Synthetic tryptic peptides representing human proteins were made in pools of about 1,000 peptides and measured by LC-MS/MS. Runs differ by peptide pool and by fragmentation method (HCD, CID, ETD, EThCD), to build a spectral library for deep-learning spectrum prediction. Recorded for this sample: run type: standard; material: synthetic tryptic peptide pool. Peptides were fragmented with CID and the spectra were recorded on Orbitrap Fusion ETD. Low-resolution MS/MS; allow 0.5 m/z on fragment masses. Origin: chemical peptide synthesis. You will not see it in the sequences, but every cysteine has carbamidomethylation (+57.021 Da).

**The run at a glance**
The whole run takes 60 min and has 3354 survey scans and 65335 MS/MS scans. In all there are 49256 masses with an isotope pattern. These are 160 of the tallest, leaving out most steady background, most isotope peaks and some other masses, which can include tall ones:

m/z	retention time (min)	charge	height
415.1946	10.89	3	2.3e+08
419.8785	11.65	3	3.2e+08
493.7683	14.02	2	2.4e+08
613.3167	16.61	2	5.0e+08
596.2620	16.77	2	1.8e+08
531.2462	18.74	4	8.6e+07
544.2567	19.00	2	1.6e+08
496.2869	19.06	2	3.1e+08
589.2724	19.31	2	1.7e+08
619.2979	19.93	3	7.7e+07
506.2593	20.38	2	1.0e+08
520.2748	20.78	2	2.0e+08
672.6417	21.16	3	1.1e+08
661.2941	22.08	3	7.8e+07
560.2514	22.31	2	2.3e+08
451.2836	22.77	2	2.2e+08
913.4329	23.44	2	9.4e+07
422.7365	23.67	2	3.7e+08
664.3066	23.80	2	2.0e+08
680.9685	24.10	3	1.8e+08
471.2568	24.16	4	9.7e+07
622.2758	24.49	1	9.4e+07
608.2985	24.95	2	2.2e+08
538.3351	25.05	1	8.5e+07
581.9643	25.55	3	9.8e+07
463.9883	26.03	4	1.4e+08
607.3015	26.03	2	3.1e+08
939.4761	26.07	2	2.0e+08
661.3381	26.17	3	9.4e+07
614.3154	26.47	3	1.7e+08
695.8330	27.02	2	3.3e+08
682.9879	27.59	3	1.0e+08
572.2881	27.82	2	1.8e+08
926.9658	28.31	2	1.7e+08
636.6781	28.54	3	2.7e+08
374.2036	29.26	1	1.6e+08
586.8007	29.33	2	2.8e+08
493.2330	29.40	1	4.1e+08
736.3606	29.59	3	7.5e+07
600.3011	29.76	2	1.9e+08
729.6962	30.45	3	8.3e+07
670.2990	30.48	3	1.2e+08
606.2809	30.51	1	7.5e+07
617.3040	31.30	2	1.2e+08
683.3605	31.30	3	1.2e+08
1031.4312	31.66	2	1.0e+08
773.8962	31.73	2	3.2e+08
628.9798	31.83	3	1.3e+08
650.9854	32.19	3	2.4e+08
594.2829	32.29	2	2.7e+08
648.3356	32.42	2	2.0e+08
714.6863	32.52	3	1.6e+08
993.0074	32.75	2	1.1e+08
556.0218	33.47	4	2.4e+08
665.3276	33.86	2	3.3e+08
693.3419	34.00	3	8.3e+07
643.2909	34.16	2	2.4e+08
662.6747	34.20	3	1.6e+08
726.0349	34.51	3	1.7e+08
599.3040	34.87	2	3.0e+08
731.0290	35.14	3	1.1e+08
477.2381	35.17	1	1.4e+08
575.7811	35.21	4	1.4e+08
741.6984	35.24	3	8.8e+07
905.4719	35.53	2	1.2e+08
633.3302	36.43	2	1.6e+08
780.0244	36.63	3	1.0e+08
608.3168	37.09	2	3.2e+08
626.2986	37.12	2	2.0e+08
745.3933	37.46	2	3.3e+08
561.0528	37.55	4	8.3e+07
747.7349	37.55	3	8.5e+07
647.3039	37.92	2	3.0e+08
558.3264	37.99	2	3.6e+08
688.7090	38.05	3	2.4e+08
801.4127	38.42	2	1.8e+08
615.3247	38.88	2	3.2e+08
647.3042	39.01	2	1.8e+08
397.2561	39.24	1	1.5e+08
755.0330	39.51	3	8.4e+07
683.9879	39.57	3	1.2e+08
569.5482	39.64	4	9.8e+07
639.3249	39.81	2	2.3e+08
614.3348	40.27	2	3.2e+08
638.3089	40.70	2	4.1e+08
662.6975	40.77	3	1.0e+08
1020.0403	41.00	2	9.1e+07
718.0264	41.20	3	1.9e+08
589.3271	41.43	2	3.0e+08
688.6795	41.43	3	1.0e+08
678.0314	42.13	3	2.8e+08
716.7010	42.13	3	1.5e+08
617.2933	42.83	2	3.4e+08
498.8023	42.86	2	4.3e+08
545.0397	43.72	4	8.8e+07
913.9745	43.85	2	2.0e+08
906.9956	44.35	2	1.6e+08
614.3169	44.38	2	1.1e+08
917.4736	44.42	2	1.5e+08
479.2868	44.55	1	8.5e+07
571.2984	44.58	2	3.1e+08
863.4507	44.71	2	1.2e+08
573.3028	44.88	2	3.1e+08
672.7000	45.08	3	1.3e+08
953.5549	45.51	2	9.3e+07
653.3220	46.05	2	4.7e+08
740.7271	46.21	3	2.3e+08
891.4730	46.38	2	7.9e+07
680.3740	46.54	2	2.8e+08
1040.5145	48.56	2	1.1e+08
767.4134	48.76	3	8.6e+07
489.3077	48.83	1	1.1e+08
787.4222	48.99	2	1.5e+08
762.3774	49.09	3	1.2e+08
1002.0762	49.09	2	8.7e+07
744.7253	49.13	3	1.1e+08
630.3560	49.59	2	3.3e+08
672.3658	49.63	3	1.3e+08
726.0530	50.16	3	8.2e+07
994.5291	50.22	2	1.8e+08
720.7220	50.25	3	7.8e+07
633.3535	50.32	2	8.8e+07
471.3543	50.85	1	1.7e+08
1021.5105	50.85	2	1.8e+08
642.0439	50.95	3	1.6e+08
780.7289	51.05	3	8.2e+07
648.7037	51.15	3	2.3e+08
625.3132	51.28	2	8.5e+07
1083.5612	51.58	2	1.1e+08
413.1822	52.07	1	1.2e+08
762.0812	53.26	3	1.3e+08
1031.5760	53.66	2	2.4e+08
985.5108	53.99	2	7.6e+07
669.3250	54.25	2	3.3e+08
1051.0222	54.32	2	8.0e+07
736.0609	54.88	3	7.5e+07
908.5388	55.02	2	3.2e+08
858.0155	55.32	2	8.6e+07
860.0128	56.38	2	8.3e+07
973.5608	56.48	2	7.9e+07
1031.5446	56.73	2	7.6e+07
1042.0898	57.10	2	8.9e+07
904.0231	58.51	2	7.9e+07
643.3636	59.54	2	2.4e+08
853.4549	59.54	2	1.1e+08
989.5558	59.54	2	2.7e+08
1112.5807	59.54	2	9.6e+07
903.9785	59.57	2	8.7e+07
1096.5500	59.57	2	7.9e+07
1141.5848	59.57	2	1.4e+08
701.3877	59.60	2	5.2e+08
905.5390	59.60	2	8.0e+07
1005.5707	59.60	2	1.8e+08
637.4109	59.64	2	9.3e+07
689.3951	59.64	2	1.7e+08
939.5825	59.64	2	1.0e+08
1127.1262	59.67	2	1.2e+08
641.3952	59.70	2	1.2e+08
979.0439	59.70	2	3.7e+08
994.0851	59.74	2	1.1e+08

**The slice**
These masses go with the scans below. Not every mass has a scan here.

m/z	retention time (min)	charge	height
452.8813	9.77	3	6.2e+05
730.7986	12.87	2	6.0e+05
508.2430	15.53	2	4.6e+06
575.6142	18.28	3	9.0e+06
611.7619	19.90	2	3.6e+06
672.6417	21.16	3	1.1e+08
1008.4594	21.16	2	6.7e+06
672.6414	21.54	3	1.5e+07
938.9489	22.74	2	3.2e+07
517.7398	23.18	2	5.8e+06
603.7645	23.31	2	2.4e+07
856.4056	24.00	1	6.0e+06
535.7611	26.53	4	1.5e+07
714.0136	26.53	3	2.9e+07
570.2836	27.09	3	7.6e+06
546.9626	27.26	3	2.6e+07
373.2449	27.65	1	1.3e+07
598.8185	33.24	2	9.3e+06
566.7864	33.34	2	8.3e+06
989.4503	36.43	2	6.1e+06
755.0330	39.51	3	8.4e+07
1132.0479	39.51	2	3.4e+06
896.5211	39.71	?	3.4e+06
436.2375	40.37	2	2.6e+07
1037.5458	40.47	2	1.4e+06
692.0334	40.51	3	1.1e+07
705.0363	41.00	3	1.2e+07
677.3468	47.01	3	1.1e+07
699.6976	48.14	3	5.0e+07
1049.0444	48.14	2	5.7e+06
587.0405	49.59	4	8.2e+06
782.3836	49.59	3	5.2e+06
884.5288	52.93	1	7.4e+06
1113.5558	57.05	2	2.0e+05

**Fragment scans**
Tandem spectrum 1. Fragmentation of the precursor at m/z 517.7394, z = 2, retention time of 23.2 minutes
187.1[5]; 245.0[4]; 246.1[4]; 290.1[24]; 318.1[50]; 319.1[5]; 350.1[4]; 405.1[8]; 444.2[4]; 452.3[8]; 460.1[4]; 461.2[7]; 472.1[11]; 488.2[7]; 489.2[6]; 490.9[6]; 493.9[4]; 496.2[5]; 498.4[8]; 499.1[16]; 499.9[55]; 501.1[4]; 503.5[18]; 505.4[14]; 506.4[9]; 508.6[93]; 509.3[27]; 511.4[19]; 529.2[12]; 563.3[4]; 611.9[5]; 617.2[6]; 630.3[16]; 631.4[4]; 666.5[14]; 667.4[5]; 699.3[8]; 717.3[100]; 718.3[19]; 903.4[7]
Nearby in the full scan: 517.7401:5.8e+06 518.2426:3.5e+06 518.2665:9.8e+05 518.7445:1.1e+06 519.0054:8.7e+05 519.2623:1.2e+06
Marked peaks: 246.1 = y2, 290.1 = a2, 318.1 = b2, 405.1 = b3, 452.3 = y8(2+), 472.1 = y4, 488.2 = b4-H2O, 508.6 = precursor-H2O(2+), 529.2 = y5, 563.3 = b5, 630.3 = y6, 631.4 = y6 13C, 699.3 = y7-H2O, 717.3 = y7, 718.3 = y7 13C, 903.4 = y8
ID: MWSTGPEAR, probability 99%

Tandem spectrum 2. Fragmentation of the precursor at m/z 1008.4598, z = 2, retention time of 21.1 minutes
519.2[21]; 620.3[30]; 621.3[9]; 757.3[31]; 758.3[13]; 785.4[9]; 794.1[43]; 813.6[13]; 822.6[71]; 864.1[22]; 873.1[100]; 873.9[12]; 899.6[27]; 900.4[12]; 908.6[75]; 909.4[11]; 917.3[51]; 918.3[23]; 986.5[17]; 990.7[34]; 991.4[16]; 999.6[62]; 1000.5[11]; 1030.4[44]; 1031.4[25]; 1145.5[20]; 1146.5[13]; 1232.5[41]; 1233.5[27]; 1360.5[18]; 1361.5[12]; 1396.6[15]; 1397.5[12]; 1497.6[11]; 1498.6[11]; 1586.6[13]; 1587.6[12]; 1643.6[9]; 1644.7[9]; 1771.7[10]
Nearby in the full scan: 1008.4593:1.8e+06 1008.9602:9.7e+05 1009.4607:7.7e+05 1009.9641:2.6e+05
Marked peaks: 519.2 = y5, 620.3 = y6, 621.3 = y6 13C, 757.3 = y7, 758.3 = y7 13C, 794.1 = y14(2+), 822.6 = y15(2+), 873.1 = y16(2+), 908.6 = y17(2+), 917.3 = y8, 918.3 = y8 13C, 986.5 = b10, 999.6 = precursor-H2O(2+), 1030.4 = y9, 1031.4 = y9 13C, 1145.5 = y10, 1146.5 = y10 13C, 1232.5 = y11, 1233.5 = y11 13C, 1360.5 = y12, 1361.5 = y12 13C, 1396.6 = b13, 1397.5 = b13 13C, 1497.6 = b14, 1498.6 = b14 13C, 1586.6 = y14, 1587.6 = y14 13C, 1643.6 = y15, 1644.7 = y15 13C
ID: SLATGPEQSDICHTGSEAR, probability 99%

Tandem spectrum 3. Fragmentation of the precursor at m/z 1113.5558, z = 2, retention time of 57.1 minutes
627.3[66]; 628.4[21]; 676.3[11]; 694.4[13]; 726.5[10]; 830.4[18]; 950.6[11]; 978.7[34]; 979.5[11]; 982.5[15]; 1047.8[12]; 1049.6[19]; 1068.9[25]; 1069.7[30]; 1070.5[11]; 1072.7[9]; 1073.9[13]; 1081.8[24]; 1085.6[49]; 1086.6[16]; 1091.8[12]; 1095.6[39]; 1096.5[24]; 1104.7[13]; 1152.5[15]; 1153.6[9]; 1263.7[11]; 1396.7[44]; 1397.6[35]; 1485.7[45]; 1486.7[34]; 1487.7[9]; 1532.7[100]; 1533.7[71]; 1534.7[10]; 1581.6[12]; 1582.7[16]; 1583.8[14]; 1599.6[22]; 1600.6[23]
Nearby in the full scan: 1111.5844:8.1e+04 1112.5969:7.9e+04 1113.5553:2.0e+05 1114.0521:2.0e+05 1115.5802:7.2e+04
Marked peaks: 627.3 = y5, 628.4 = y5 13C, 676.3 = b5-H2O, 694.4 = b5, 726.5 = y6, 1047.8 = y9, 1104.7 = precursor-H2O(2+), 1263.7 = y11, 1532.7 = y14, 1533.7 = y14 13C, 1581.6 = b14-H2O, 1599.6 = b14, 1600.6 = b14 13C
ID: FWCSLPTADTSSFVPLELR, probability 90%

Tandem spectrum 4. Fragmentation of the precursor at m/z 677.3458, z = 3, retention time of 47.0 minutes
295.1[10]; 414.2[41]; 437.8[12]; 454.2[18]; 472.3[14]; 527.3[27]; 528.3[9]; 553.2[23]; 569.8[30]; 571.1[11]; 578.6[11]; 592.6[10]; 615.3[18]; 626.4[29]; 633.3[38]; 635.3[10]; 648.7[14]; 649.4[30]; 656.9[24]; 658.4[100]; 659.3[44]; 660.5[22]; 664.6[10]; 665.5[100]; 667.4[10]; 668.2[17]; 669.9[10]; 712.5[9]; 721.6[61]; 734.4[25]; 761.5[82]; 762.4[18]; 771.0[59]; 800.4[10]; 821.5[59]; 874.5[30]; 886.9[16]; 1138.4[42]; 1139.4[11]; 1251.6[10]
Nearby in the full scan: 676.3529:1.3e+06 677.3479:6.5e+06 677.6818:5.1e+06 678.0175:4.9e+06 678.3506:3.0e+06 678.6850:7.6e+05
Marked peaks: 295.1 = b6(2+), 414.2 = y4, 437.8 = y8(2+), 472.3 = b5-H2O, 527.3 = y5, 528.3 = y5 13C, 569.8 = b11-H2O(2+), 571.1 = b6-H2O, 578.6 = b11(2+), 615.3 = y17(3+), 626.4 = b12-H2O(2+), 635.3 = b12(2+), 656.9 = y12(2+), 669.9 = b13-H2O(2+), 712.5 = y13-H2O(2+), 721.6 = y13(2+), 761.5 = y7, 762.4 = y7 13C, 771.0 = y14(2+), 821.5 = y15(2+), 874.5 = y8, 886.9 = y16(2+), 1138.4 = b11-H2O, 1139.4 = b11-H2O 13C, 1251.6 = b12-H2O
ID: EGAMTVETHEALSFLPGLK, probability 99%

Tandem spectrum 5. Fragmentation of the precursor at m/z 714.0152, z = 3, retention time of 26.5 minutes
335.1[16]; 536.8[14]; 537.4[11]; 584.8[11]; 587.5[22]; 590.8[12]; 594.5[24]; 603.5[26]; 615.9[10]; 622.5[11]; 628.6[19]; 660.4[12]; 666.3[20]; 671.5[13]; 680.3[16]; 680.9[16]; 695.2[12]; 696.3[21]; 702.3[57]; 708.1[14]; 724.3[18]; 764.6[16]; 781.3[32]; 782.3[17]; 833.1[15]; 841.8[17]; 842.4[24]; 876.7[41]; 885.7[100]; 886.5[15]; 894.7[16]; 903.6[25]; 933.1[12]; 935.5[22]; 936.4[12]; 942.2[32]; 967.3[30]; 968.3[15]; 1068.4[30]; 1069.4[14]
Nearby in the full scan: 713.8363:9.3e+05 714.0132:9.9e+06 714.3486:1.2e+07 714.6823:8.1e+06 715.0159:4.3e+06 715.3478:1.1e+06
Marked peaks: 335.1 = y2, 536.8 = b10(2+), 587.5 = b11(2+), 590.8 = y15(3+), 603.5 = y10(2+), 615.9 = b12(2+), 628.6 = y16(3+), 666.3 = y17(3+), 671.5 = b13-H2O(2+), 680.3 = b13(2+), 708.1 = precursor-H2O(3+), 724.3 = y5, 781.3 = y6, 782.3 = y6 13C, 841.8 = y14(2+), 885.7 = y15(2+), 903.6 = b17(2+), 935.5 = b9, 936.4 = b9 13C, 942.2 = y16(2+), 967.3 = y8, 968.3 = y8 13C, 1068.4 = y9, 1069.4 = y9 13C
ID: GSLISHQLVHTGEGPYECR, probability 99%

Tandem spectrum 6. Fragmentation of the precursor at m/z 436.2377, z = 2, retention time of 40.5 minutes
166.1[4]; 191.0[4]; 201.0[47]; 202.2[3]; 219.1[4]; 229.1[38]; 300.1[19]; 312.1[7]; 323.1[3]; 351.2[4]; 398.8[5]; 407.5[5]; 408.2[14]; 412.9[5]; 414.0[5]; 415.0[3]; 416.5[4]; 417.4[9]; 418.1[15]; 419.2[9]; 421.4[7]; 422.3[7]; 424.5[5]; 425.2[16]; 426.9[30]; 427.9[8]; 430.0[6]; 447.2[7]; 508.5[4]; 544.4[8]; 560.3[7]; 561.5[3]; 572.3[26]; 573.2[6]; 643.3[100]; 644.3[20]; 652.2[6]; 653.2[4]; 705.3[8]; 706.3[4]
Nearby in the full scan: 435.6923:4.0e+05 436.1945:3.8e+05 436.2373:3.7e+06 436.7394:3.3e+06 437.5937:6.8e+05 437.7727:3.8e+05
Marked peaks: 201.0 = a2, 229.1 = b2, 300.1 = b3, 312.1 = y3, 425.2 = y4, 426.9 = precursor-H2O(2+), 447.2 = b4, 560.3 = b5, 561.5 = b5 13C, 572.3 = y5, 573.2 = y5 13C, 643.3 = y6, 644.3 = y6 13C
ID: DIAFIVHG, probability 99%

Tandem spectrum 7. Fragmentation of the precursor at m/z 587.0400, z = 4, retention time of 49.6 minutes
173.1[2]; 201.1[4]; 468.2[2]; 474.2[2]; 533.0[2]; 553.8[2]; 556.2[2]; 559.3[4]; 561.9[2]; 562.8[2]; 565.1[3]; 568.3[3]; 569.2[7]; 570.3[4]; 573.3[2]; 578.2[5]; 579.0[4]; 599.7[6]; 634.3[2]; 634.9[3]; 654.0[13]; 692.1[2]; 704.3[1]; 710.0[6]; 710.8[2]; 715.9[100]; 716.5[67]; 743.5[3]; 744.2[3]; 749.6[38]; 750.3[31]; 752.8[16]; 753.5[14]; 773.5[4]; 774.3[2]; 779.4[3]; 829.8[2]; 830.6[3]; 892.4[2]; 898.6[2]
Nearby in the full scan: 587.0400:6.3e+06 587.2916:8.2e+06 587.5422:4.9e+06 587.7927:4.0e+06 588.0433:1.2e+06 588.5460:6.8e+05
Marked peaks: 201.1 = b2, 556.2 = y4, 559.3 = b9-H2O(2+), 568.3 = b9(2+), 634.3 = y11(2+), 654.0 = y16(3+), 692.1 = y12(2+), 715.9 = y17(3+), 749.6 = y18(3+), 898.6 = y15(2+)
ID: VTWYHLYDGFHGSIIFFDK, probability 99%

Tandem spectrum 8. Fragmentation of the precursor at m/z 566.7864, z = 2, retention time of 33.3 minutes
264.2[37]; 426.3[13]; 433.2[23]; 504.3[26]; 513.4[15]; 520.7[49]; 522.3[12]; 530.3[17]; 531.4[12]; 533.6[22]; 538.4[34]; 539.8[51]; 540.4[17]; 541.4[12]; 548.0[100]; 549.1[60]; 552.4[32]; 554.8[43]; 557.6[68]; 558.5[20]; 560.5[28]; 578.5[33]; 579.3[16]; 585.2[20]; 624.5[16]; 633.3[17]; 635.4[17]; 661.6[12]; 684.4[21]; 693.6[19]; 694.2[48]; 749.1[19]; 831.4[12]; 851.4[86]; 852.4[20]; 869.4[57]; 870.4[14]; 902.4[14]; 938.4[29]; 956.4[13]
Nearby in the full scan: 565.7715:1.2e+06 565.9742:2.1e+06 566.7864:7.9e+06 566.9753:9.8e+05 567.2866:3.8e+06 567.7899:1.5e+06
Marked peaks: 264.2 = y3, 522.3 = b10(2+), 530.3 = b5-H2O, 548.0 = b5, 557.6 = precursor-H2O(2+), 585.2 = y6, 684.4 = y7, 831.4 = y8, 851.4 = b8-H2O, 852.4 = b8-H2O 13C, 869.4 = b8, 870.4 = b8 13C, 902.4 = y9, 938.4 = b9-H2O, 956.4 = b9
ID: ETAFVHAISSA, probability 99%

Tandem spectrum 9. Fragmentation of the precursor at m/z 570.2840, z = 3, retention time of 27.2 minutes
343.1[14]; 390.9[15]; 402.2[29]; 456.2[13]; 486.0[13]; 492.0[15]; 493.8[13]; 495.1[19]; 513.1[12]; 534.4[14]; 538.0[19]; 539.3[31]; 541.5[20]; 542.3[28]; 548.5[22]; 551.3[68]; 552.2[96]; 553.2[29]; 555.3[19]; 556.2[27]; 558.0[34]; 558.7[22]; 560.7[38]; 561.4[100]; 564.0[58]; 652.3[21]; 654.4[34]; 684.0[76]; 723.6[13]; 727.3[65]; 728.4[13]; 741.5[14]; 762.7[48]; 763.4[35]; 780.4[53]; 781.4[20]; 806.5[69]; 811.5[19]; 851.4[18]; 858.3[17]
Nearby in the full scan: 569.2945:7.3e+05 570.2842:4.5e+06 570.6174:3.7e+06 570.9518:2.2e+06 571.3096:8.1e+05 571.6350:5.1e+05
Marked peaks: 343.1 = b4, 402.2 = y4, 456.2 = b10-H2O(2+) or y14(3+), 492.0 = y10(2+), 493.8 = b11(2+), 539.3 = y5, 652.3 = y6, 654.4 = b14(2+), 684.0 = y14(2+), 727.3 = b8 or y15(2+), 762.7 = y16(2+), 780.4 = y8, 781.4 = y8 13C, 806.5 = y17(2+), 851.4 = y9, 858.3 = b9
ID: PSASPTADMAGALHPSAK, probability 99%

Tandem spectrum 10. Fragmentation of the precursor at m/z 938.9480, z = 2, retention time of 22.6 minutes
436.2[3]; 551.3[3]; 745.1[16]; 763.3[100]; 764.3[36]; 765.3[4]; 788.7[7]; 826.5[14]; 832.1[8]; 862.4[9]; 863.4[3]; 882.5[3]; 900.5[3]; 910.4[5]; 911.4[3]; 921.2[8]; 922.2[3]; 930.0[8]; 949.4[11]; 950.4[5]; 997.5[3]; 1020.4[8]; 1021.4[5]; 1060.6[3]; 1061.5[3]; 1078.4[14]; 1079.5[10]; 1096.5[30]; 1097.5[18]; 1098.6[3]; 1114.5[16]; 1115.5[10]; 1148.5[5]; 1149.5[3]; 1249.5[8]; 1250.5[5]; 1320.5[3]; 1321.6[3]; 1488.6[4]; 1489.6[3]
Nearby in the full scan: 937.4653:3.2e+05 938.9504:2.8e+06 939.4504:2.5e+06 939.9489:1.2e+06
Marked peaks: 436.2 = y4, 551.3 = y5, 745.1 = y15(2+), 763.3 = y7, 764.3 = y7 13C, 832.1 = y17(2+), 862.4 = y8, 863.4 = y8 13C, 900.5 = a10, 910.4 = b10-H2O, 930.0 = precursor-H2O(2+), 949.4 = y9, 950.4 = y9 13C, 997.5 = b11-H2O, 1020.4 = y10, 1021.4 = y10 13C, 1096.5 = b12-H2O, 1114.5 = b12, 1115.5 = b12 13C, 1148.5 = y11, 1149.5 = y11 13C, 1249.5 = y12, 1250.5 = y12 13C, 1320.5 = y13, 1321.6 = y13 13C, 1488.6 = y15, 1489.6 = y15 13C
ID: TISSPAATQASVPDDSSSR, probability 99%

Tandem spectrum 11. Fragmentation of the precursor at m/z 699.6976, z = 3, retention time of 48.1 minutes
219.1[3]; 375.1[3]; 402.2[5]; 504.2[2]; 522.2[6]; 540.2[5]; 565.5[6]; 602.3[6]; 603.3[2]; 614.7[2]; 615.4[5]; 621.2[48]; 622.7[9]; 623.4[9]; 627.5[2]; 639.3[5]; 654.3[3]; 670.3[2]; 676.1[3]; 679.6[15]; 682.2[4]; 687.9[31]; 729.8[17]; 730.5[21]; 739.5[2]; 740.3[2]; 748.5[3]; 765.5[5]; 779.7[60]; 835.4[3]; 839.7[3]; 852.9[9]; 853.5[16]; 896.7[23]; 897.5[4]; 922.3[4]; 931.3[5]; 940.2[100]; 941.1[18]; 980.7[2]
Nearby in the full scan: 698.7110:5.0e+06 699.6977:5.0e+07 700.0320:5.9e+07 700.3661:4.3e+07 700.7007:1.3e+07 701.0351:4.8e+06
Marked peaks: 219.1 = b2, 375.1 = b4-H2O, 402.2 = y4, 522.2 = b5-H2O, 540.2 = b5, 565.5 = y10(2+), 602.3 = y6, 603.3 = y6 13C, 621.2 = b6-H2O, 622.7 = y11(2+), 639.3 = b6, 679.6 = y12(2+), 729.8 = y13(2+), 765.5 = y7, 779.7 = y14(2+), 835.4 = b8-H2O, 852.9 = y15(2+), 853.5 = b8, 896.7 = y16(2+) or b17-H2O(2+), 940.2 = y17(2+)
ID: AFSSFVTLDNHLYSLGGLR, probability 99%

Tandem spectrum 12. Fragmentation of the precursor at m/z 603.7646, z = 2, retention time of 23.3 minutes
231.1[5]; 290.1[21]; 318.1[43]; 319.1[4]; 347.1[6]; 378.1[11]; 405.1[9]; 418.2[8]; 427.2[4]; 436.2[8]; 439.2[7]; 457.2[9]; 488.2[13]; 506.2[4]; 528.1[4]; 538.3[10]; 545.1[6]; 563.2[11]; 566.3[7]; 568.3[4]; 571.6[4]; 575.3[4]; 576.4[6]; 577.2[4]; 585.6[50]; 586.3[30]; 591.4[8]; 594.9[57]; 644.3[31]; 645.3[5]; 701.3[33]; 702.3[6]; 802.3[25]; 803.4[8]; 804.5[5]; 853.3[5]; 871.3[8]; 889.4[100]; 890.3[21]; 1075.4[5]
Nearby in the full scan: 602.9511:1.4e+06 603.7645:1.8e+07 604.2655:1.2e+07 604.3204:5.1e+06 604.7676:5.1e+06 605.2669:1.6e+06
Against scan 1, this peptide measures about 172.05 Da heavier. Recurring here: scan 1's b2, b3 and b5. Moved by the same mass: that scan's y2 to 418.2 (y4 here), y4 to 644.3 (y6 here), y5 to 701.3 (y7 here), y6 to 802.3 (y8 here), y7 to 889.4 (y9 here).
Marked peaks: 290.1 = a2, 318.1 = b2, 347.1 = y3, 405.1 = b3, 418.2 = y4, 436.2 = y9-H2O(2+), 488.2 = b4-H2O, 506.2 = b4, 538.3 = y10(2+), 545.1 = b5-H2O, 563.2 = b5, 594.9 = precursor-H2O(2+), 644.3 = y6, 645.3 = y6 13C, 701.3 = y7, 702.3 = y7 13C, 802.3 = y8, 803.4 = y8 13C, 871.3 = y9-H2O, 889.4 = y9, 890.3 = y9 13C, 1075.4 = y10
ID: MWSTGPEARDG, probability 99%

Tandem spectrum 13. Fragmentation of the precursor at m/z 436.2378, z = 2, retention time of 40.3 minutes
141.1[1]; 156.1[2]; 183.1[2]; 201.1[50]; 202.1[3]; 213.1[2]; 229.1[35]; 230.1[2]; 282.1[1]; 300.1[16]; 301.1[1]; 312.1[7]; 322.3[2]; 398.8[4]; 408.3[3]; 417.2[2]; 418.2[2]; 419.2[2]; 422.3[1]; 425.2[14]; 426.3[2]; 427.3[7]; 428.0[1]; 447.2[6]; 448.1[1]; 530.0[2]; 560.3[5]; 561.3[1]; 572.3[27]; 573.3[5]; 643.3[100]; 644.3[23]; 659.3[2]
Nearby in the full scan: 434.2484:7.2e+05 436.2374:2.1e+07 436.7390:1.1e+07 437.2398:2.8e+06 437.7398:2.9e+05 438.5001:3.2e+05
Same precursor as scan 6 and at about the same time. Recurring here: that scan's b2, b3, b4, b5, y3, y4, y5 and y6.
Marked peaks: 201.1 = a2, 213.1 = y2, 229.1 = b2, 300.1 = b3, 312.1 = y3, 419.2 = a4, 425.2 = y4, 426.3 = y4 13C, 427.3 = precursor-H2O(2+), 447.2 = b4, 448.1 = b4 13C, 560.3 = b5, 561.3 = b5 13C, 572.3 = y5, 573.3 = y5 13C, 643.3 = y6, 644.3 = y6 13C, 659.3 = b6
ID: DIAFIVHG, probability 99%

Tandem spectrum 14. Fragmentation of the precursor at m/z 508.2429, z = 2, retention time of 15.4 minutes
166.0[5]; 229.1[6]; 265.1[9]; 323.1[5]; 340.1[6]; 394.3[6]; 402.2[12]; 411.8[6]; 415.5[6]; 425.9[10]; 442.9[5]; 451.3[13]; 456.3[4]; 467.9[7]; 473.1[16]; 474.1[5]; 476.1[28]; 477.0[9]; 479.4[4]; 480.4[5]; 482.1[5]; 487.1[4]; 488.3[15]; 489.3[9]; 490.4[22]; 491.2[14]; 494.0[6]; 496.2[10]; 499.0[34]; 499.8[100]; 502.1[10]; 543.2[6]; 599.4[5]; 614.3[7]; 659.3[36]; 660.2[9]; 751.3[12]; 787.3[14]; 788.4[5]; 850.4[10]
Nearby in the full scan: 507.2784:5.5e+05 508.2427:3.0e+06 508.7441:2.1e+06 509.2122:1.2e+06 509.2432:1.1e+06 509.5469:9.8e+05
Marked peaks: 166.0 = y1, 229.1 = b2, 265.1 = y2, 340.1 = b3-NH3, 394.3 = y6(2+), 402.2 = y3, 425.9 = b7(2+), 451.3 = y7(2+), 473.1 = y4, 474.1 = y4 13C, 499.0 = precursor-H2O(2+), 543.2 = b4, 614.3 = b5, 659.3 = y5, 660.2 = y5 13C, 751.3 = b6, 787.3 = y6, 788.4 = y6 13C, 850.4 = b7
ID: NNKWAHVM(+15.99), probability 99%

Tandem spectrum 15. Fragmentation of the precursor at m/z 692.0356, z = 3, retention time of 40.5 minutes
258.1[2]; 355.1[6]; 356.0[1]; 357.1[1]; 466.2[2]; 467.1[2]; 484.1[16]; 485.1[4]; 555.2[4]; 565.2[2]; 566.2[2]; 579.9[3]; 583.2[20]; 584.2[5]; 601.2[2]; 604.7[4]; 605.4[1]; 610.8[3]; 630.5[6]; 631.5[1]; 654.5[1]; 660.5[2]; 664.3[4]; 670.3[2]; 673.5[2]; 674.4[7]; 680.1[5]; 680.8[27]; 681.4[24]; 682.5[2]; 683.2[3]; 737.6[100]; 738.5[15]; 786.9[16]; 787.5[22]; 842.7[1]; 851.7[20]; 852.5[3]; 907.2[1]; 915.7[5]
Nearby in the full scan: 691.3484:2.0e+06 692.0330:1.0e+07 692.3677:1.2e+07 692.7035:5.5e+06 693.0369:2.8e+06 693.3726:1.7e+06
Marked peaks: 355.1 = b3-H2O, 356.0 = b3-H2O 13C, 484.1 = b4-H2O, 579.9 = y10(2+), 583.2 = b5-H2O, 601.2 = b5, 610.8 = y16(3+), 630.5 = y11(2+), 680.8 = y12(2+), 737.6 = y13(2+), 786.9 = y14(2+), 851.7 = y15(2+), 915.7 = y16(2+)
ID: EDQEVITTDFGQVVLRPK, probability 90%

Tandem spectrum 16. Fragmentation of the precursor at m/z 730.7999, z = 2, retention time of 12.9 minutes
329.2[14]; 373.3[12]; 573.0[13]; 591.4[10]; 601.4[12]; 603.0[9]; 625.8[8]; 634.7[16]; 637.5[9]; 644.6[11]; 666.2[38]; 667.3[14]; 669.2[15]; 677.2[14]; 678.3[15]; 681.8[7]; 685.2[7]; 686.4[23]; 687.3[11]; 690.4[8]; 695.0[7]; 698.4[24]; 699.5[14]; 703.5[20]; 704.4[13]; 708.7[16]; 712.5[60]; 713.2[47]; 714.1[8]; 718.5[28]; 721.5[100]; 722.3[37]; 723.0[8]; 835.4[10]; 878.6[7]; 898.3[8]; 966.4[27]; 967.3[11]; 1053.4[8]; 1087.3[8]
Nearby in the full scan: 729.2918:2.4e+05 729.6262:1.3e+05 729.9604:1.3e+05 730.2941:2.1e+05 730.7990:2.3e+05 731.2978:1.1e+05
Marked peaks: 591.4 = b10(2+), 678.3 = b12(2+), 721.5 = precursor-H2O(2+), 898.3 = y9, 966.4 = b8, 967.3 = b8 13C, 1053.4 = b9
ID: CNQCGKAFSQSSS, probability 99%

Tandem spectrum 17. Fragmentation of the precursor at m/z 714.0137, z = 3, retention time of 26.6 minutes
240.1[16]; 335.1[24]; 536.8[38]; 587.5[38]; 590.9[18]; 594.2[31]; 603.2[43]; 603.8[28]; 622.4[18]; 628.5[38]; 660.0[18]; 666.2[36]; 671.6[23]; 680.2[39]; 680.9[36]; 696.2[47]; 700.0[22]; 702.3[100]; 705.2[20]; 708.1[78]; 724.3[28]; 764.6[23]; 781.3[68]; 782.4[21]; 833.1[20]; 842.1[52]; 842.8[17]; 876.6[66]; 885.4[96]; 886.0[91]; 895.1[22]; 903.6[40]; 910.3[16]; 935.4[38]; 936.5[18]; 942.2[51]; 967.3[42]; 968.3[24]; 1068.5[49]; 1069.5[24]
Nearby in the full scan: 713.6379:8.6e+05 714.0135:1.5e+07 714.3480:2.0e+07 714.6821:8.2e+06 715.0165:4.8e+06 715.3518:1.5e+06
Same precursor as scan 5 and at about the same time. Recurring here: that scan's y9, y10(2+), y14(2+), y15(2+), y15(3+), y16(2+), y16(3+) and y17(3+).
Marked peaks: 240.1 = b3-H2O, 335.1 = y2, 536.8 = b10(2+), 587.5 = b11(2+), 590.9 = y15(3+), 603.2 = y10(2+), 628.5 = y16(3+), 666.2 = y17(3+), 671.6 = b13-H2O(2+), 680.2 = b13(2+), 700.0 = b14-H2O(2+), 708.1 = precursor-H2O(3+), 724.3 = y5, 781.3 = y6, 782.4 = y6 13C, 842.1 = y14(2+), 885.4 = y15(2+), 903.6 = b17(2+), 910.3 = y7, 935.4 = b9, 936.5 = b9 13C, 942.2 = y16(2+), 967.3 = y8, 968.3 = y8 13C, 1068.5 = y9, 1069.5 = y9 13C
ID: GSLISHQLVHTGEGPYECR, probability 99%

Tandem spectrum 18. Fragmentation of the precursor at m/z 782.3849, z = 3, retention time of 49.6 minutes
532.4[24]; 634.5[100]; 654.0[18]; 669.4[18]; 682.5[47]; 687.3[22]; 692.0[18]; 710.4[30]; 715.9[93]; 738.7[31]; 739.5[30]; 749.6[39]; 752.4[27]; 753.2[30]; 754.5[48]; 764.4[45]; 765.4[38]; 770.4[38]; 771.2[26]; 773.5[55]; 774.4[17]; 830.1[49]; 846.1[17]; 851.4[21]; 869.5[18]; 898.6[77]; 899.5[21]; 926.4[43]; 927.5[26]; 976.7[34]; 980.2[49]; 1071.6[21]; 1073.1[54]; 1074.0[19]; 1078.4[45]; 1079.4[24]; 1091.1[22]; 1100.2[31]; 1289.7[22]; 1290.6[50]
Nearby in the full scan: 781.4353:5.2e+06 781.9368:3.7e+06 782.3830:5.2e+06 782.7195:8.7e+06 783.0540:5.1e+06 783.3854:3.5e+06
The same neutral mass as scan 7, in a different charge state and at about the same time. The peaks in common include scan 7's y11(2+), y12(2+), y15(2+), y16(3+), y17(3+) and y18(3+).
Marked peaks: 532.4 = y9(2+) or b4-H2O, 634.5 = y11(2+), 654.0 = y16(3+), 669.4 = y5, 687.3 = b5, 692.0 = y12(2+), 710.4 = b11(2+), 715.9 = y17(3+), 738.7 = b12(2+), 749.6 = y18(3+), 773.5 = y13(2+), 830.1 = y14(2+), 851.4 = y7-H2O, 869.5 = y7, 898.6 = y15(2+), 926.4 = y8, 927.5 = y8 13C, 980.2 = y16(2+), 1073.1 = y17(2+), 1078.4 = b8, 1079.4 = b8 13C, 1091.1 = b18-H2O(2+), 1100.2 = b18(2+)
ID: VTWYHLYDGFHGSIIFFDK, probability 99%

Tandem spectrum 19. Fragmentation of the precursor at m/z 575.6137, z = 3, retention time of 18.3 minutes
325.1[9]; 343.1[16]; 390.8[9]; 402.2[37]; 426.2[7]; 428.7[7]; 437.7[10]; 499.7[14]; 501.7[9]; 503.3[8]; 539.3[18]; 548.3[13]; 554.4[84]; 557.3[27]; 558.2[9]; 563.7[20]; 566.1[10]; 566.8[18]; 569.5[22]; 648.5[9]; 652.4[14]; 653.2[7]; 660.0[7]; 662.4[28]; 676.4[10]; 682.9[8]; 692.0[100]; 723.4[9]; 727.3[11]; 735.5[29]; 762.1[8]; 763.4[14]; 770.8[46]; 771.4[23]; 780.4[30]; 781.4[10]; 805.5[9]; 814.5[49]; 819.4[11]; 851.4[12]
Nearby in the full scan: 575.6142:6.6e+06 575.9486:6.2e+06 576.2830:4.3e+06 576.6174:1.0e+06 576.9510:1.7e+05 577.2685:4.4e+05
Against scan 9, the neutral mass is about 15.99 Da heavier. Shared peaks include that scan's b4, y4, y5, y6, y8 and y9. Moved by the same mass, divided by the ion's charge: that scan's b11(2+) to 501.7, b14(2+) to 662.4, y10(2+) to 499.7, y14(2+) to 692.0, y16(2+) to 770.8.
Marked peaks: 325.1 = b4-H2O, 343.1 = b4, 390.8 = y8(2+), 402.2 = y4, 426.2 = y9(2+), 428.7 = b9-H2O(2+), 437.7 = b9(2+), 499.7 = y10(2+), 501.7 = b11(2+), 539.3 = y5, 557.3 = y11(2+), 652.4 = y6, 662.4 = b14(2+), 682.9 = y14-H2O(2+), 692.0 = y14(2+), 723.4 = y7, 727.3 = b8, 735.5 = y15(2+), 762.1 = y16-H2O(2+), 763.4 = y8-NH3, 770.8 = y16(2+), 780.4 = y8, 781.4 = y8 13C, 805.5 = y17-H2O(2+), 814.5 = y17(2+), 851.4 = y9
ID: PSASPTADM(+15.99)AGALHPSAK, probability 99%

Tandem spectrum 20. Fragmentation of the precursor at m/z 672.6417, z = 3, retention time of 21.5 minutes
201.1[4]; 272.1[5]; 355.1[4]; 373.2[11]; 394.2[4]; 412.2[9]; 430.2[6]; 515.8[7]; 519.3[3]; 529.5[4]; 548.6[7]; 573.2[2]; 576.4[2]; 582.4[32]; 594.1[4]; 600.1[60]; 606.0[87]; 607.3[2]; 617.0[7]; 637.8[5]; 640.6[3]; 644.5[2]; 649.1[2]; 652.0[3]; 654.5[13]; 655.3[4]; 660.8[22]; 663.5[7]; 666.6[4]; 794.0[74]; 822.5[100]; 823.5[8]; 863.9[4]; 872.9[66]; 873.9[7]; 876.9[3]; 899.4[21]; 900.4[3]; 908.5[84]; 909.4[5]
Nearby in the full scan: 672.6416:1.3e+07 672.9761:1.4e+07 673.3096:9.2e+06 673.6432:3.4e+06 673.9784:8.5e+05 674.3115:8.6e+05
The same neutral mass as scan 2, at another charge and at about the same time. Recurring here: that scan's y5, y14(2+), y15(2+), y16(2+) and y17(2+).
Marked peaks: 201.1 = b2, 272.1 = b3, 373.2 = b4, 412.2 = b5-H2O, 430.2 = b5, 515.8 = y9(2+), 519.3 = y5, 573.2 = y10(2+), 582.4 = y16(3+), 606.0 = y17(3+), 617.0 = y11(2+), 794.0 = y14(2+), 822.5 = y15(2+), 872.9 = y16(2+), 899.4 = y8-H2O or y17-H2O(2+), 908.5 = y17(2+)
ID: SLATGPEQSDICHTGSEAR, probability 90%

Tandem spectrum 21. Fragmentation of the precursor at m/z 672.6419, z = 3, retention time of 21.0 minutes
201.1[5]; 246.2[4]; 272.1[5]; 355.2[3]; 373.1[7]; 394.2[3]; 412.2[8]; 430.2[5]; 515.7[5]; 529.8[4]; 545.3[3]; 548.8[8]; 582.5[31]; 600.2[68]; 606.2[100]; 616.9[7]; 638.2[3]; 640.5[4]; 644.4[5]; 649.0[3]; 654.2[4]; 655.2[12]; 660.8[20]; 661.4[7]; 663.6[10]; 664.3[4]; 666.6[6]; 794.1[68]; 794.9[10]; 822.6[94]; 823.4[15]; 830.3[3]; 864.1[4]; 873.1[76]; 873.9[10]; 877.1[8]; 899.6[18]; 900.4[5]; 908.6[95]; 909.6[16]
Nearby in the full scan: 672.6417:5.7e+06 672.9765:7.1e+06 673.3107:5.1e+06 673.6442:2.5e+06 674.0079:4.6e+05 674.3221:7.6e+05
The same precursor as scan 20. Recurring here: scan 20's y9(2+), y11(2+), y14(2+), y15(2+), y16(2+), y16(3+), y17(2+) and y17(3+).
Marked peaks: 201.1 = b2, 246.2 = y2, 272.1 = b3, 355.2 = b4-H2O, 373.1 = b4, 412.2 = b5-H2O, 430.2 = b5, 515.7 = y9(2+), 582.5 = y16(3+), 606.2 = y17(3+), 616.9 = y11(2+), 794.1 = y14(2+), 822.6 = y15(2+), 873.1 = y16(2+), 899.6 = y17-H2O(2+), 908.6 = y17(2+)
ID: SLATGPEQSDICHTGSEAR, probability 90%

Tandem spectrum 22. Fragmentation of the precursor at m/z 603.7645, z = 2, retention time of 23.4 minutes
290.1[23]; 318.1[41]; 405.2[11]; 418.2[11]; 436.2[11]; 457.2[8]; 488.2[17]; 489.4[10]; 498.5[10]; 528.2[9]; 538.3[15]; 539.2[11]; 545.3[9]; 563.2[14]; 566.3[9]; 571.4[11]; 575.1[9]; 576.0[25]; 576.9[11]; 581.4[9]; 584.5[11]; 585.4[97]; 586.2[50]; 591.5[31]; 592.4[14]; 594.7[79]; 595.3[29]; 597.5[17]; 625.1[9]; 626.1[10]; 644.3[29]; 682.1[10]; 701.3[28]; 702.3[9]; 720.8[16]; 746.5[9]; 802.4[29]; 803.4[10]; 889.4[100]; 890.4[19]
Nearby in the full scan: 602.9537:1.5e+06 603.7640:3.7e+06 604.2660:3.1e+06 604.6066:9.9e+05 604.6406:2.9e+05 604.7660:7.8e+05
Same precursor as scan 12 and at about the same time. The peaks in common include scan 12's b3, b5, y4, y6, y7, y8, y9 and y10(2+).
Marked peaks: 290.1 = a2, 318.1 = b2, 405.2 = b3, 418.2 = y4, 488.2 = b4-H2O, 538.3 = y10(2+), 545.3 = b5-H2O, 563.2 = b5, 594.7 = precursor-H2O(2+), 644.3 = y6, 701.3 = y7, 702.3 = y7 13C, 802.4 = y8, 803.4 = y8 13C, 889.4 = y9, 890.4 = y9 13C
ID: MWSTGPEARDG, probability 99%

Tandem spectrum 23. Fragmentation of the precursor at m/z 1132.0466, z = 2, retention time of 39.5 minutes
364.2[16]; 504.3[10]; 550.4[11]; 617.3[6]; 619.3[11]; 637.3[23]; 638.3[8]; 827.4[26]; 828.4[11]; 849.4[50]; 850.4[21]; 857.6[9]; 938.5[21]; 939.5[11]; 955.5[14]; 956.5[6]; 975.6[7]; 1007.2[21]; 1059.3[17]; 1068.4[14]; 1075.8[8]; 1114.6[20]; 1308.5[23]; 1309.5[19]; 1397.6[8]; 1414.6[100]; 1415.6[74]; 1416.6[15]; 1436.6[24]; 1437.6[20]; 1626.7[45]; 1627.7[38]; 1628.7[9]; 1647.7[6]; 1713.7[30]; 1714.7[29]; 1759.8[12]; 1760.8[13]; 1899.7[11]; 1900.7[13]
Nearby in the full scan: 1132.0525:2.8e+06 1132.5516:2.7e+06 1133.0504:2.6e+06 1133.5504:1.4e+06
Marked peaks: 364.2 = b3, 504.3 = y4, 550.4 = b4, 617.3 = y5, 619.3 = b5-H2O, 637.3 = b5, 638.3 = b5 13C, 827.4 = y7, 828.4 = y7 13C, 849.4 = b7, 850.4 = b7 13C, 857.6 = y15(2+), 938.5 = y8-NH3, 939.5 = y8-NH3 13C, 955.5 = y8, 956.5 = y8 13C, 1007.2 = y17(2+), 1075.8 = y18(2+), 1308.5 = b11, 1309.5 = b11 13C, 1397.6 = y12-NH3, 1414.6 = y12, 1415.6 = y12 13C, 1436.6 = b12, 1437.6 = b12 13C, 1626.7 = y14, 1627.7 = y14 13C, 1713.7 = y15, 1714.7 = y15 13C, 1759.8 = b15, 1760.8 = b15 13C, 1899.7 = y16, 1900.7 = y16 13C
ID: LHLWSPDPCSDQPLLNQDK, probability 99%

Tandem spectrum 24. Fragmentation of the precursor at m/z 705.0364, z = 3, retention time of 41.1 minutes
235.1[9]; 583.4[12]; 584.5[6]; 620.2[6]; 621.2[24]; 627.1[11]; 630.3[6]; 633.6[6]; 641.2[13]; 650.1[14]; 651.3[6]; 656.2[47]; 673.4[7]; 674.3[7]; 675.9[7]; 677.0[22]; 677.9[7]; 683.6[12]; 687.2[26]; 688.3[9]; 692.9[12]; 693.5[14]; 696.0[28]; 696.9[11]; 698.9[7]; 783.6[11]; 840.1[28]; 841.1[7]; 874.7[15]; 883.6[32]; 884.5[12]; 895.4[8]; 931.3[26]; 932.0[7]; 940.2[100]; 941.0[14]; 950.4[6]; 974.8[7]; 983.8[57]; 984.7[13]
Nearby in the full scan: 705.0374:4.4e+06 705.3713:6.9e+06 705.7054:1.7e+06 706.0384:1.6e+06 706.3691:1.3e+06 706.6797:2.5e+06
Marked peaks: 235.1 = b2, 627.1 = y15(3+), 656.2 = b11(2+), 673.4 = y5, 840.1 = y13(2+), 883.6 = y14(2+), 931.3 = y7, 940.2 = y15(2+) or b8
ID: YALSVM(+15.99)MKIEEEERKKI, probability 85%; something else, probability 15%

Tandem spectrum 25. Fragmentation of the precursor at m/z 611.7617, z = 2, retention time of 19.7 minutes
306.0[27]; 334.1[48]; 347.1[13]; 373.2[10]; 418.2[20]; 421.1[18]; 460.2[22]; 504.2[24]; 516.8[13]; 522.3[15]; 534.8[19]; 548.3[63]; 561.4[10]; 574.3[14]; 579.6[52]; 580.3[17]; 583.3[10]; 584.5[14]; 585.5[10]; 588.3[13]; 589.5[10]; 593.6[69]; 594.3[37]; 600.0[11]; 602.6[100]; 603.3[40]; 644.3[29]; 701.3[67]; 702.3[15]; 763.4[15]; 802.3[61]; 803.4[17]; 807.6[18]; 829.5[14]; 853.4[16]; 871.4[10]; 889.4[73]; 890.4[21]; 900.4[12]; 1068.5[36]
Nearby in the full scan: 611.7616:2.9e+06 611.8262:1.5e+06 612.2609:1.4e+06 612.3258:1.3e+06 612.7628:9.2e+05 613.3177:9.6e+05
Relative to scan 12, this peptide measures about 15.99 Da heavier. Recurring here: scan 12's y3, y4, y6, y7, y8 and y9. Moved by the same mass: that scan's b2 to 334.1, b3 to 421.1, b4 to 522.3.
Marked peaks: 306.0 = a2, 334.1 = b2, 347.1 = y3, 418.2 = y4, 421.1 = b3, 504.2 = b4-H2O, 516.8 = b9(2+), 522.3 = b4, 574.3 = b10(2+), 602.6 = precursor-H2O(2+), 644.3 = y6, 701.3 = y7, 702.3 = y7 13C, 802.3 = y8, 803.4 = y8 13C, 871.4 = y9-H2O, 889.4 = y9, 890.4 = y9 13C
ID: M(+15.99)WSTGPEARDG, probability 99%

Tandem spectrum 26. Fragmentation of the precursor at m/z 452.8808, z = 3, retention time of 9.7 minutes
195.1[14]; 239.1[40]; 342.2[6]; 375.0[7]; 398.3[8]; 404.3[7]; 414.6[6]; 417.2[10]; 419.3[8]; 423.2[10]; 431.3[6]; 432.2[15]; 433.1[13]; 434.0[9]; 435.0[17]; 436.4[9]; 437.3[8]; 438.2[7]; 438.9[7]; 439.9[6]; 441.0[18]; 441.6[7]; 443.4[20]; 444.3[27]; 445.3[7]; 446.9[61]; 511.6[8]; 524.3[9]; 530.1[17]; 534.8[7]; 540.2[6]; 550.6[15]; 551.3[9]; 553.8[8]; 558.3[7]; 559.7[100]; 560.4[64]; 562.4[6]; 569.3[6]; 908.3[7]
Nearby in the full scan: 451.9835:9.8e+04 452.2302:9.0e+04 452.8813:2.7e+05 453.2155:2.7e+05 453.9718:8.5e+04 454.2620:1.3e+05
Marked peaks: 239.1 = b2, 342.2 = b6(2+), 419.3 = y12(3+), 423.2 = b12(3+), 431.3 = b4-H2O, 443.4 = b8(2+), 446.9 = precursor-H2O(3+), 511.6 = y10(2+) or b9(2+), 550.6 = y11-H2O(2+), 559.7 = y11(2+), 562.4 = b10(2+), 908.3 = y9
ID: THPLPHDSHTSGA, probability 99%

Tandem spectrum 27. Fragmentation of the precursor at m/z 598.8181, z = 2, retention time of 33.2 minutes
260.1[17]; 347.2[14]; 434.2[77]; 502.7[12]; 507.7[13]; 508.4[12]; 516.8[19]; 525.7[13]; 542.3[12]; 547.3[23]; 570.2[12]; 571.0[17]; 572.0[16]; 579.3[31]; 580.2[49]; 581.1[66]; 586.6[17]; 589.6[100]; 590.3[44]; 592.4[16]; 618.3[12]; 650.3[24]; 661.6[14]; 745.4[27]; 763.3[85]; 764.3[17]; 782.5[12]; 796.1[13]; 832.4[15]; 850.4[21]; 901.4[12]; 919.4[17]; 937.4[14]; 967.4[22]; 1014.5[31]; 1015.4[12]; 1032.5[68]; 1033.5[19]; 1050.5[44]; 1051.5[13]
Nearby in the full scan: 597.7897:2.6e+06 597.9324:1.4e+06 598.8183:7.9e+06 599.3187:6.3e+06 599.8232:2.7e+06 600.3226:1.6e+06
Marked peaks: 260.1 = y2, 347.2 = y3, 434.2 = y4, 547.3 = y5, 579.3 = b5, 589.6 = precursor-H2O(2+), 618.3 = y6, 650.3 = b6, 745.4 = b7-H2O, 763.3 = b7, 764.3 = b7 13C, 832.4 = b8-H2O, 850.4 = b8, 919.4 = b9-H2O, 937.4 = b9, 1032.5 = b10-H2O, 1050.5 = b10, 1051.5 = b10 13C
ID: EQHLAALSSLQ, probability 99%

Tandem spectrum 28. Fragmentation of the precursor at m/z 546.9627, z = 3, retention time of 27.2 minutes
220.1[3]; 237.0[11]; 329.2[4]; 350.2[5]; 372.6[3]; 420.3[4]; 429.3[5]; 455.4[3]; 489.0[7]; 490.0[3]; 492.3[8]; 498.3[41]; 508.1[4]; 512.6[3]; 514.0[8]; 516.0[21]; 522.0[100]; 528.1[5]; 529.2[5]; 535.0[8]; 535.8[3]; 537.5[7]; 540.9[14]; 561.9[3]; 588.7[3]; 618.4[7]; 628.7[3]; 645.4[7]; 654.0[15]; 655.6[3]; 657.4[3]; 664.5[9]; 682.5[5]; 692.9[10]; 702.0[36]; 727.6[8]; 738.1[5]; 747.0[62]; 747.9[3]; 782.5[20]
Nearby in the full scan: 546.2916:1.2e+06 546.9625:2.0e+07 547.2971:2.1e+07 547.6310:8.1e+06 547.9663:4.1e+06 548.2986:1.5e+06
Marked peaks: 237.0 = b2, 350.2 = b3, 429.3 = b8(2+), 498.3 = b15(3+), 522.0 = b16(3+), 540.9 = precursor-H2O(3+), 561.9 = b11(2+), 588.7 = y13(2+), 618.4 = b12(2+), 654.0 = b13(2+), 657.4 = b6, 682.5 = b14(2+), 692.9 = y15-H2O(2+), 702.0 = y15(2+), 747.0 = b15(2+), 782.5 = b16(2+) or y9
ID: VHLIGHSLGAHLAGEAG, probability 99%

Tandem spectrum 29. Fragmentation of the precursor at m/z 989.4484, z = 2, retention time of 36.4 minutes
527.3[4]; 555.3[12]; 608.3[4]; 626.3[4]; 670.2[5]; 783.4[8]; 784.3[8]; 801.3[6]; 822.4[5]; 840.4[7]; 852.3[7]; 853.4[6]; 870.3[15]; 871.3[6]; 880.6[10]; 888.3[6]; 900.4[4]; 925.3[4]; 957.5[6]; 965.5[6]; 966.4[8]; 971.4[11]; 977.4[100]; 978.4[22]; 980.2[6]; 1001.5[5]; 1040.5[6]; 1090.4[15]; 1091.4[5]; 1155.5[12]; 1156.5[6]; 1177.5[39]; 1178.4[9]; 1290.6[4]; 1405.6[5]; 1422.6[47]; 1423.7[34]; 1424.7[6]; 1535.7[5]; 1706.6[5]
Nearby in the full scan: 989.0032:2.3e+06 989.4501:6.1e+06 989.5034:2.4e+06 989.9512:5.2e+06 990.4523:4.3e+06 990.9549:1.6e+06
Marked peaks: 555.3 = b5-H2O, 670.2 = b6-H2O, 783.4 = b7-H2O, 801.3 = b7, 870.3 = b8-H2O, 888.3 = b8, 977.4 = y8, 978.4 = y8 13C, 1001.5 = b9, 1090.4 = y9, 1091.4 = y9 13C, 1177.5 = y10, 1178.4 = y10 13C, 1290.6 = y11, 1405.6 = y12, 1706.6 = b15
ID: ENSIEDISLPECTAM(+15.99)PR, probability 99%

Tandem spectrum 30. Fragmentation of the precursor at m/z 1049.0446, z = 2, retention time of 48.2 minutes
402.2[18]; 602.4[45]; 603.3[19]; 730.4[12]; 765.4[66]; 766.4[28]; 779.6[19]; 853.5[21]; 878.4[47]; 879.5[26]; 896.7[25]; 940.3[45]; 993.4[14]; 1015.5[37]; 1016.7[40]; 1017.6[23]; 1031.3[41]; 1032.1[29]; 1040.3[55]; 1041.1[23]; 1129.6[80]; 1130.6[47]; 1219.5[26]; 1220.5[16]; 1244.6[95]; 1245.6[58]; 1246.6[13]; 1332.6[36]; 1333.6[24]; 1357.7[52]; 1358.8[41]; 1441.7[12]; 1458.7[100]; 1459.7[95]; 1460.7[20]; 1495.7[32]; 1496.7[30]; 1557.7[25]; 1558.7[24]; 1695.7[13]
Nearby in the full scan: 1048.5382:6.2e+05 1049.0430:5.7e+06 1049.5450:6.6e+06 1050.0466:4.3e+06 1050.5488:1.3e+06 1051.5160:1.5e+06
The same neutral mass as scan 11, at another charge and at about the same time. Recurring here: scan 11's b8, y4, y6, y7, y14(2+) and y17(2+).
Marked peaks: 402.2 = y4, 602.4 = y6, 603.3 = y6 13C, 765.4 = y7, 766.4 = y7 13C, 779.6 = y14(2+), 853.5 = b8, 878.4 = y8, 879.5 = y8 13C, 896.7 = y16(2+), 940.3 = y17(2+), 1015.5 = y9, 1040.3 = precursor-H2O(2+), 1129.6 = y10, 1130.6 = y10 13C, 1219.5 = b11, 1220.5 = b11 13C, 1244.6 = y11, 1245.6 = y11 13C, 1332.6 = b12, 1333.6 = b12 13C, 1357.7 = y12, 1358.8 = y12 13C, 1441.7 = y13-NH3, 1458.7 = y13, 1459.7 = y13 13C, 1495.7 = b13, 1496.7 = b13 13C, 1557.7 = y14, 1558.7 = y14 13C, 1695.7 = b15
ID: AFSSFVTLDNHLYSLGGLR, probability 99%

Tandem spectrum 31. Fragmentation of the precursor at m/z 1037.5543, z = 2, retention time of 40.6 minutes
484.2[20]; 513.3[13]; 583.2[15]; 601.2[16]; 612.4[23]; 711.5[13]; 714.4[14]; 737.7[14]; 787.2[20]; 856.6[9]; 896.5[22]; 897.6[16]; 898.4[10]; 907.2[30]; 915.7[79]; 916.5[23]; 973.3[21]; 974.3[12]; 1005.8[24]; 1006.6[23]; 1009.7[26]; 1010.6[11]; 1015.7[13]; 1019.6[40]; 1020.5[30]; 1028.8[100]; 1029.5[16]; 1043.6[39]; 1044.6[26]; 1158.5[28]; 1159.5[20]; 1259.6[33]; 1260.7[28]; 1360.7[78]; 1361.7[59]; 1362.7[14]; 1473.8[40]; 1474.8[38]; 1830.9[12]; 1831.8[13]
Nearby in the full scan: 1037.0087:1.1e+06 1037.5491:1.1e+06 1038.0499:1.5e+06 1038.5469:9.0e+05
The same neutral mass as scan 15, in a different charge state and at about the same time. Recurring here: that scan's b5, y13(2+), y14(2+) and y16(2+).
Marked peaks: 484.2 = b4-H2O, 513.3 = y4, 583.2 = b5-H2O, 601.2 = b5, 612.4 = y5, 711.5 = y6, 714.4 = b6, 737.7 = y13(2+), 787.2 = y14(2+), 896.5 = y8, 897.6 = y8 13C, 915.7 = y16(2+), 1028.8 = precursor-H2O(2+), 1029.5 = precursor-NH3(2+), 1043.6 = y9, 1044.6 = y9 13C, 1158.5 = y10, 1159.5 = y10 13C, 1259.6 = y11, 1260.7 = y11 13C, 1360.7 = y12, 1361.7 = y12 13C, 1473.8 = y13, 1474.8 = y13 13C, 1830.9 = b16, 1831.8 = b16 13C
ID: EDQEVITTDFGQVVLRPK, probability 90%

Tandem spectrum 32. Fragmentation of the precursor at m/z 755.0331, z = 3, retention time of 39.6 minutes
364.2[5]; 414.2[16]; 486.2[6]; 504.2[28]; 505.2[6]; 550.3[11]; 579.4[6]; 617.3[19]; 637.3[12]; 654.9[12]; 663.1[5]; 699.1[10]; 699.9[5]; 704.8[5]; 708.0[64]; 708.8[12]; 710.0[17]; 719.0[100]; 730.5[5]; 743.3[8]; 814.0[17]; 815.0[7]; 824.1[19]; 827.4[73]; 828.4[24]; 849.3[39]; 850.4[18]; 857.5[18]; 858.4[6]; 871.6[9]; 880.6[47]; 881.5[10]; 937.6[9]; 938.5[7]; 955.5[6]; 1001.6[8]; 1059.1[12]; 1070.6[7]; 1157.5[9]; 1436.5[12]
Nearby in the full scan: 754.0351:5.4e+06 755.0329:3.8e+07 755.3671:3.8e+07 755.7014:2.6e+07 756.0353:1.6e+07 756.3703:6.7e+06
The same neutral mass as scan 23, in a different charge state and at about the same time. Recurring here: that scan's b5, b7, b12, y4, y5, y7, y8 and y15(2+).
Marked peaks: 364.2 = b3, 414.2 = y7(2+), 486.2 = y4-H2O, 504.2 = y4, 505.2 = y4 13C, 550.3 = b4, 579.4 = y10(2+), 617.3 = y5, 637.3 = b5, 654.9 = b11(2+), 708.0 = y12(2+), 710.0 = b12-H2O(2+), 719.0 = b12(2+), 730.5 = y6, 814.0 = y14(2+), 824.1 = b14(2+), 827.4 = y7, 828.4 = y7 13C, 849.3 = b7, 850.4 = b7 13C, 857.5 = y15(2+), 871.6 = b15-H2O(2+), 880.6 = b15(2+), 937.6 = b16(2+), 955.5 = y8, 1001.6 = b17(2+), 1059.1 = b18(2+), 1070.6 = y9, 1157.5 = y10, 1436.5 = b12
ID: LHLWSPDPCSDQPLLNQDK, probability 99%

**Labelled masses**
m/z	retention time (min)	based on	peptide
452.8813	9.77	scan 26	THPLPHDSHTSGA
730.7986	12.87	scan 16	CNQCGKAFSQSSS
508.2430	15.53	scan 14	NNKWAHVM(+15.99)
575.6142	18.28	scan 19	PSASPTADM(+15.99)AGALHPSAK
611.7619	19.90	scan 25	M(+15.99)WSTGPEARDG
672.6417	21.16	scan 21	SLATGPEQSDICHTGSEAR
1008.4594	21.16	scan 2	SLATGPEQSDICHTGSEAR
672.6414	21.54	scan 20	SLATGPEQSDICHTGSEAR
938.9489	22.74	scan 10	TISSPAATQASVPDDSSSR
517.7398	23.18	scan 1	MWSTGPEAR
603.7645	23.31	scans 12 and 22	MWSTGPEARDG
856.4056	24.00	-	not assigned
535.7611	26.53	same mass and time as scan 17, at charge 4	GSLISHQLVHTGEGPYECR
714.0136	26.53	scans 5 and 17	GSLISHQLVHTGEGPYECR
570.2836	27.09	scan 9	PSASPTADMAGALHPSAK
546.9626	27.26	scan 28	VHLIGHSLGAHLAGEAG
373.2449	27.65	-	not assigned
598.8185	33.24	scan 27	EQHLAALSSLQ
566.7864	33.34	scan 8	ETAFVHAISSA
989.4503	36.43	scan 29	ENSIEDISLPECTAM(+15.99)PR
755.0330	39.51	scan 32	LHLWSPDPCSDQPLLNQDK
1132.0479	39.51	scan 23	LHLWSPDPCSDQPLLNQDK
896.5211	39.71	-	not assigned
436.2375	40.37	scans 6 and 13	DIAFIVHG
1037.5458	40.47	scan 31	EDQEVITTDFGQVVLRPK
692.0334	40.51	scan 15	EDQEVITTDFGQVVLRPK
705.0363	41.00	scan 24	YALSVM(+15.99)MKIEEEERKKI
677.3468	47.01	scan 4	EGAMTVETHEALSFLPGLK
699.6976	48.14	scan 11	AFSSFVTLDNHLYSLGGLR
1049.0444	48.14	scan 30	AFSSFVTLDNHLYSLGGLR
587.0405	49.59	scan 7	VTWYHLYDGFHGSIIFFDK
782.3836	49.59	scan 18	VTWYHLYDGFHGSIIFFDK
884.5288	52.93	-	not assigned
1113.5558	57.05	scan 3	FWCSLPTADTSSFVPLELR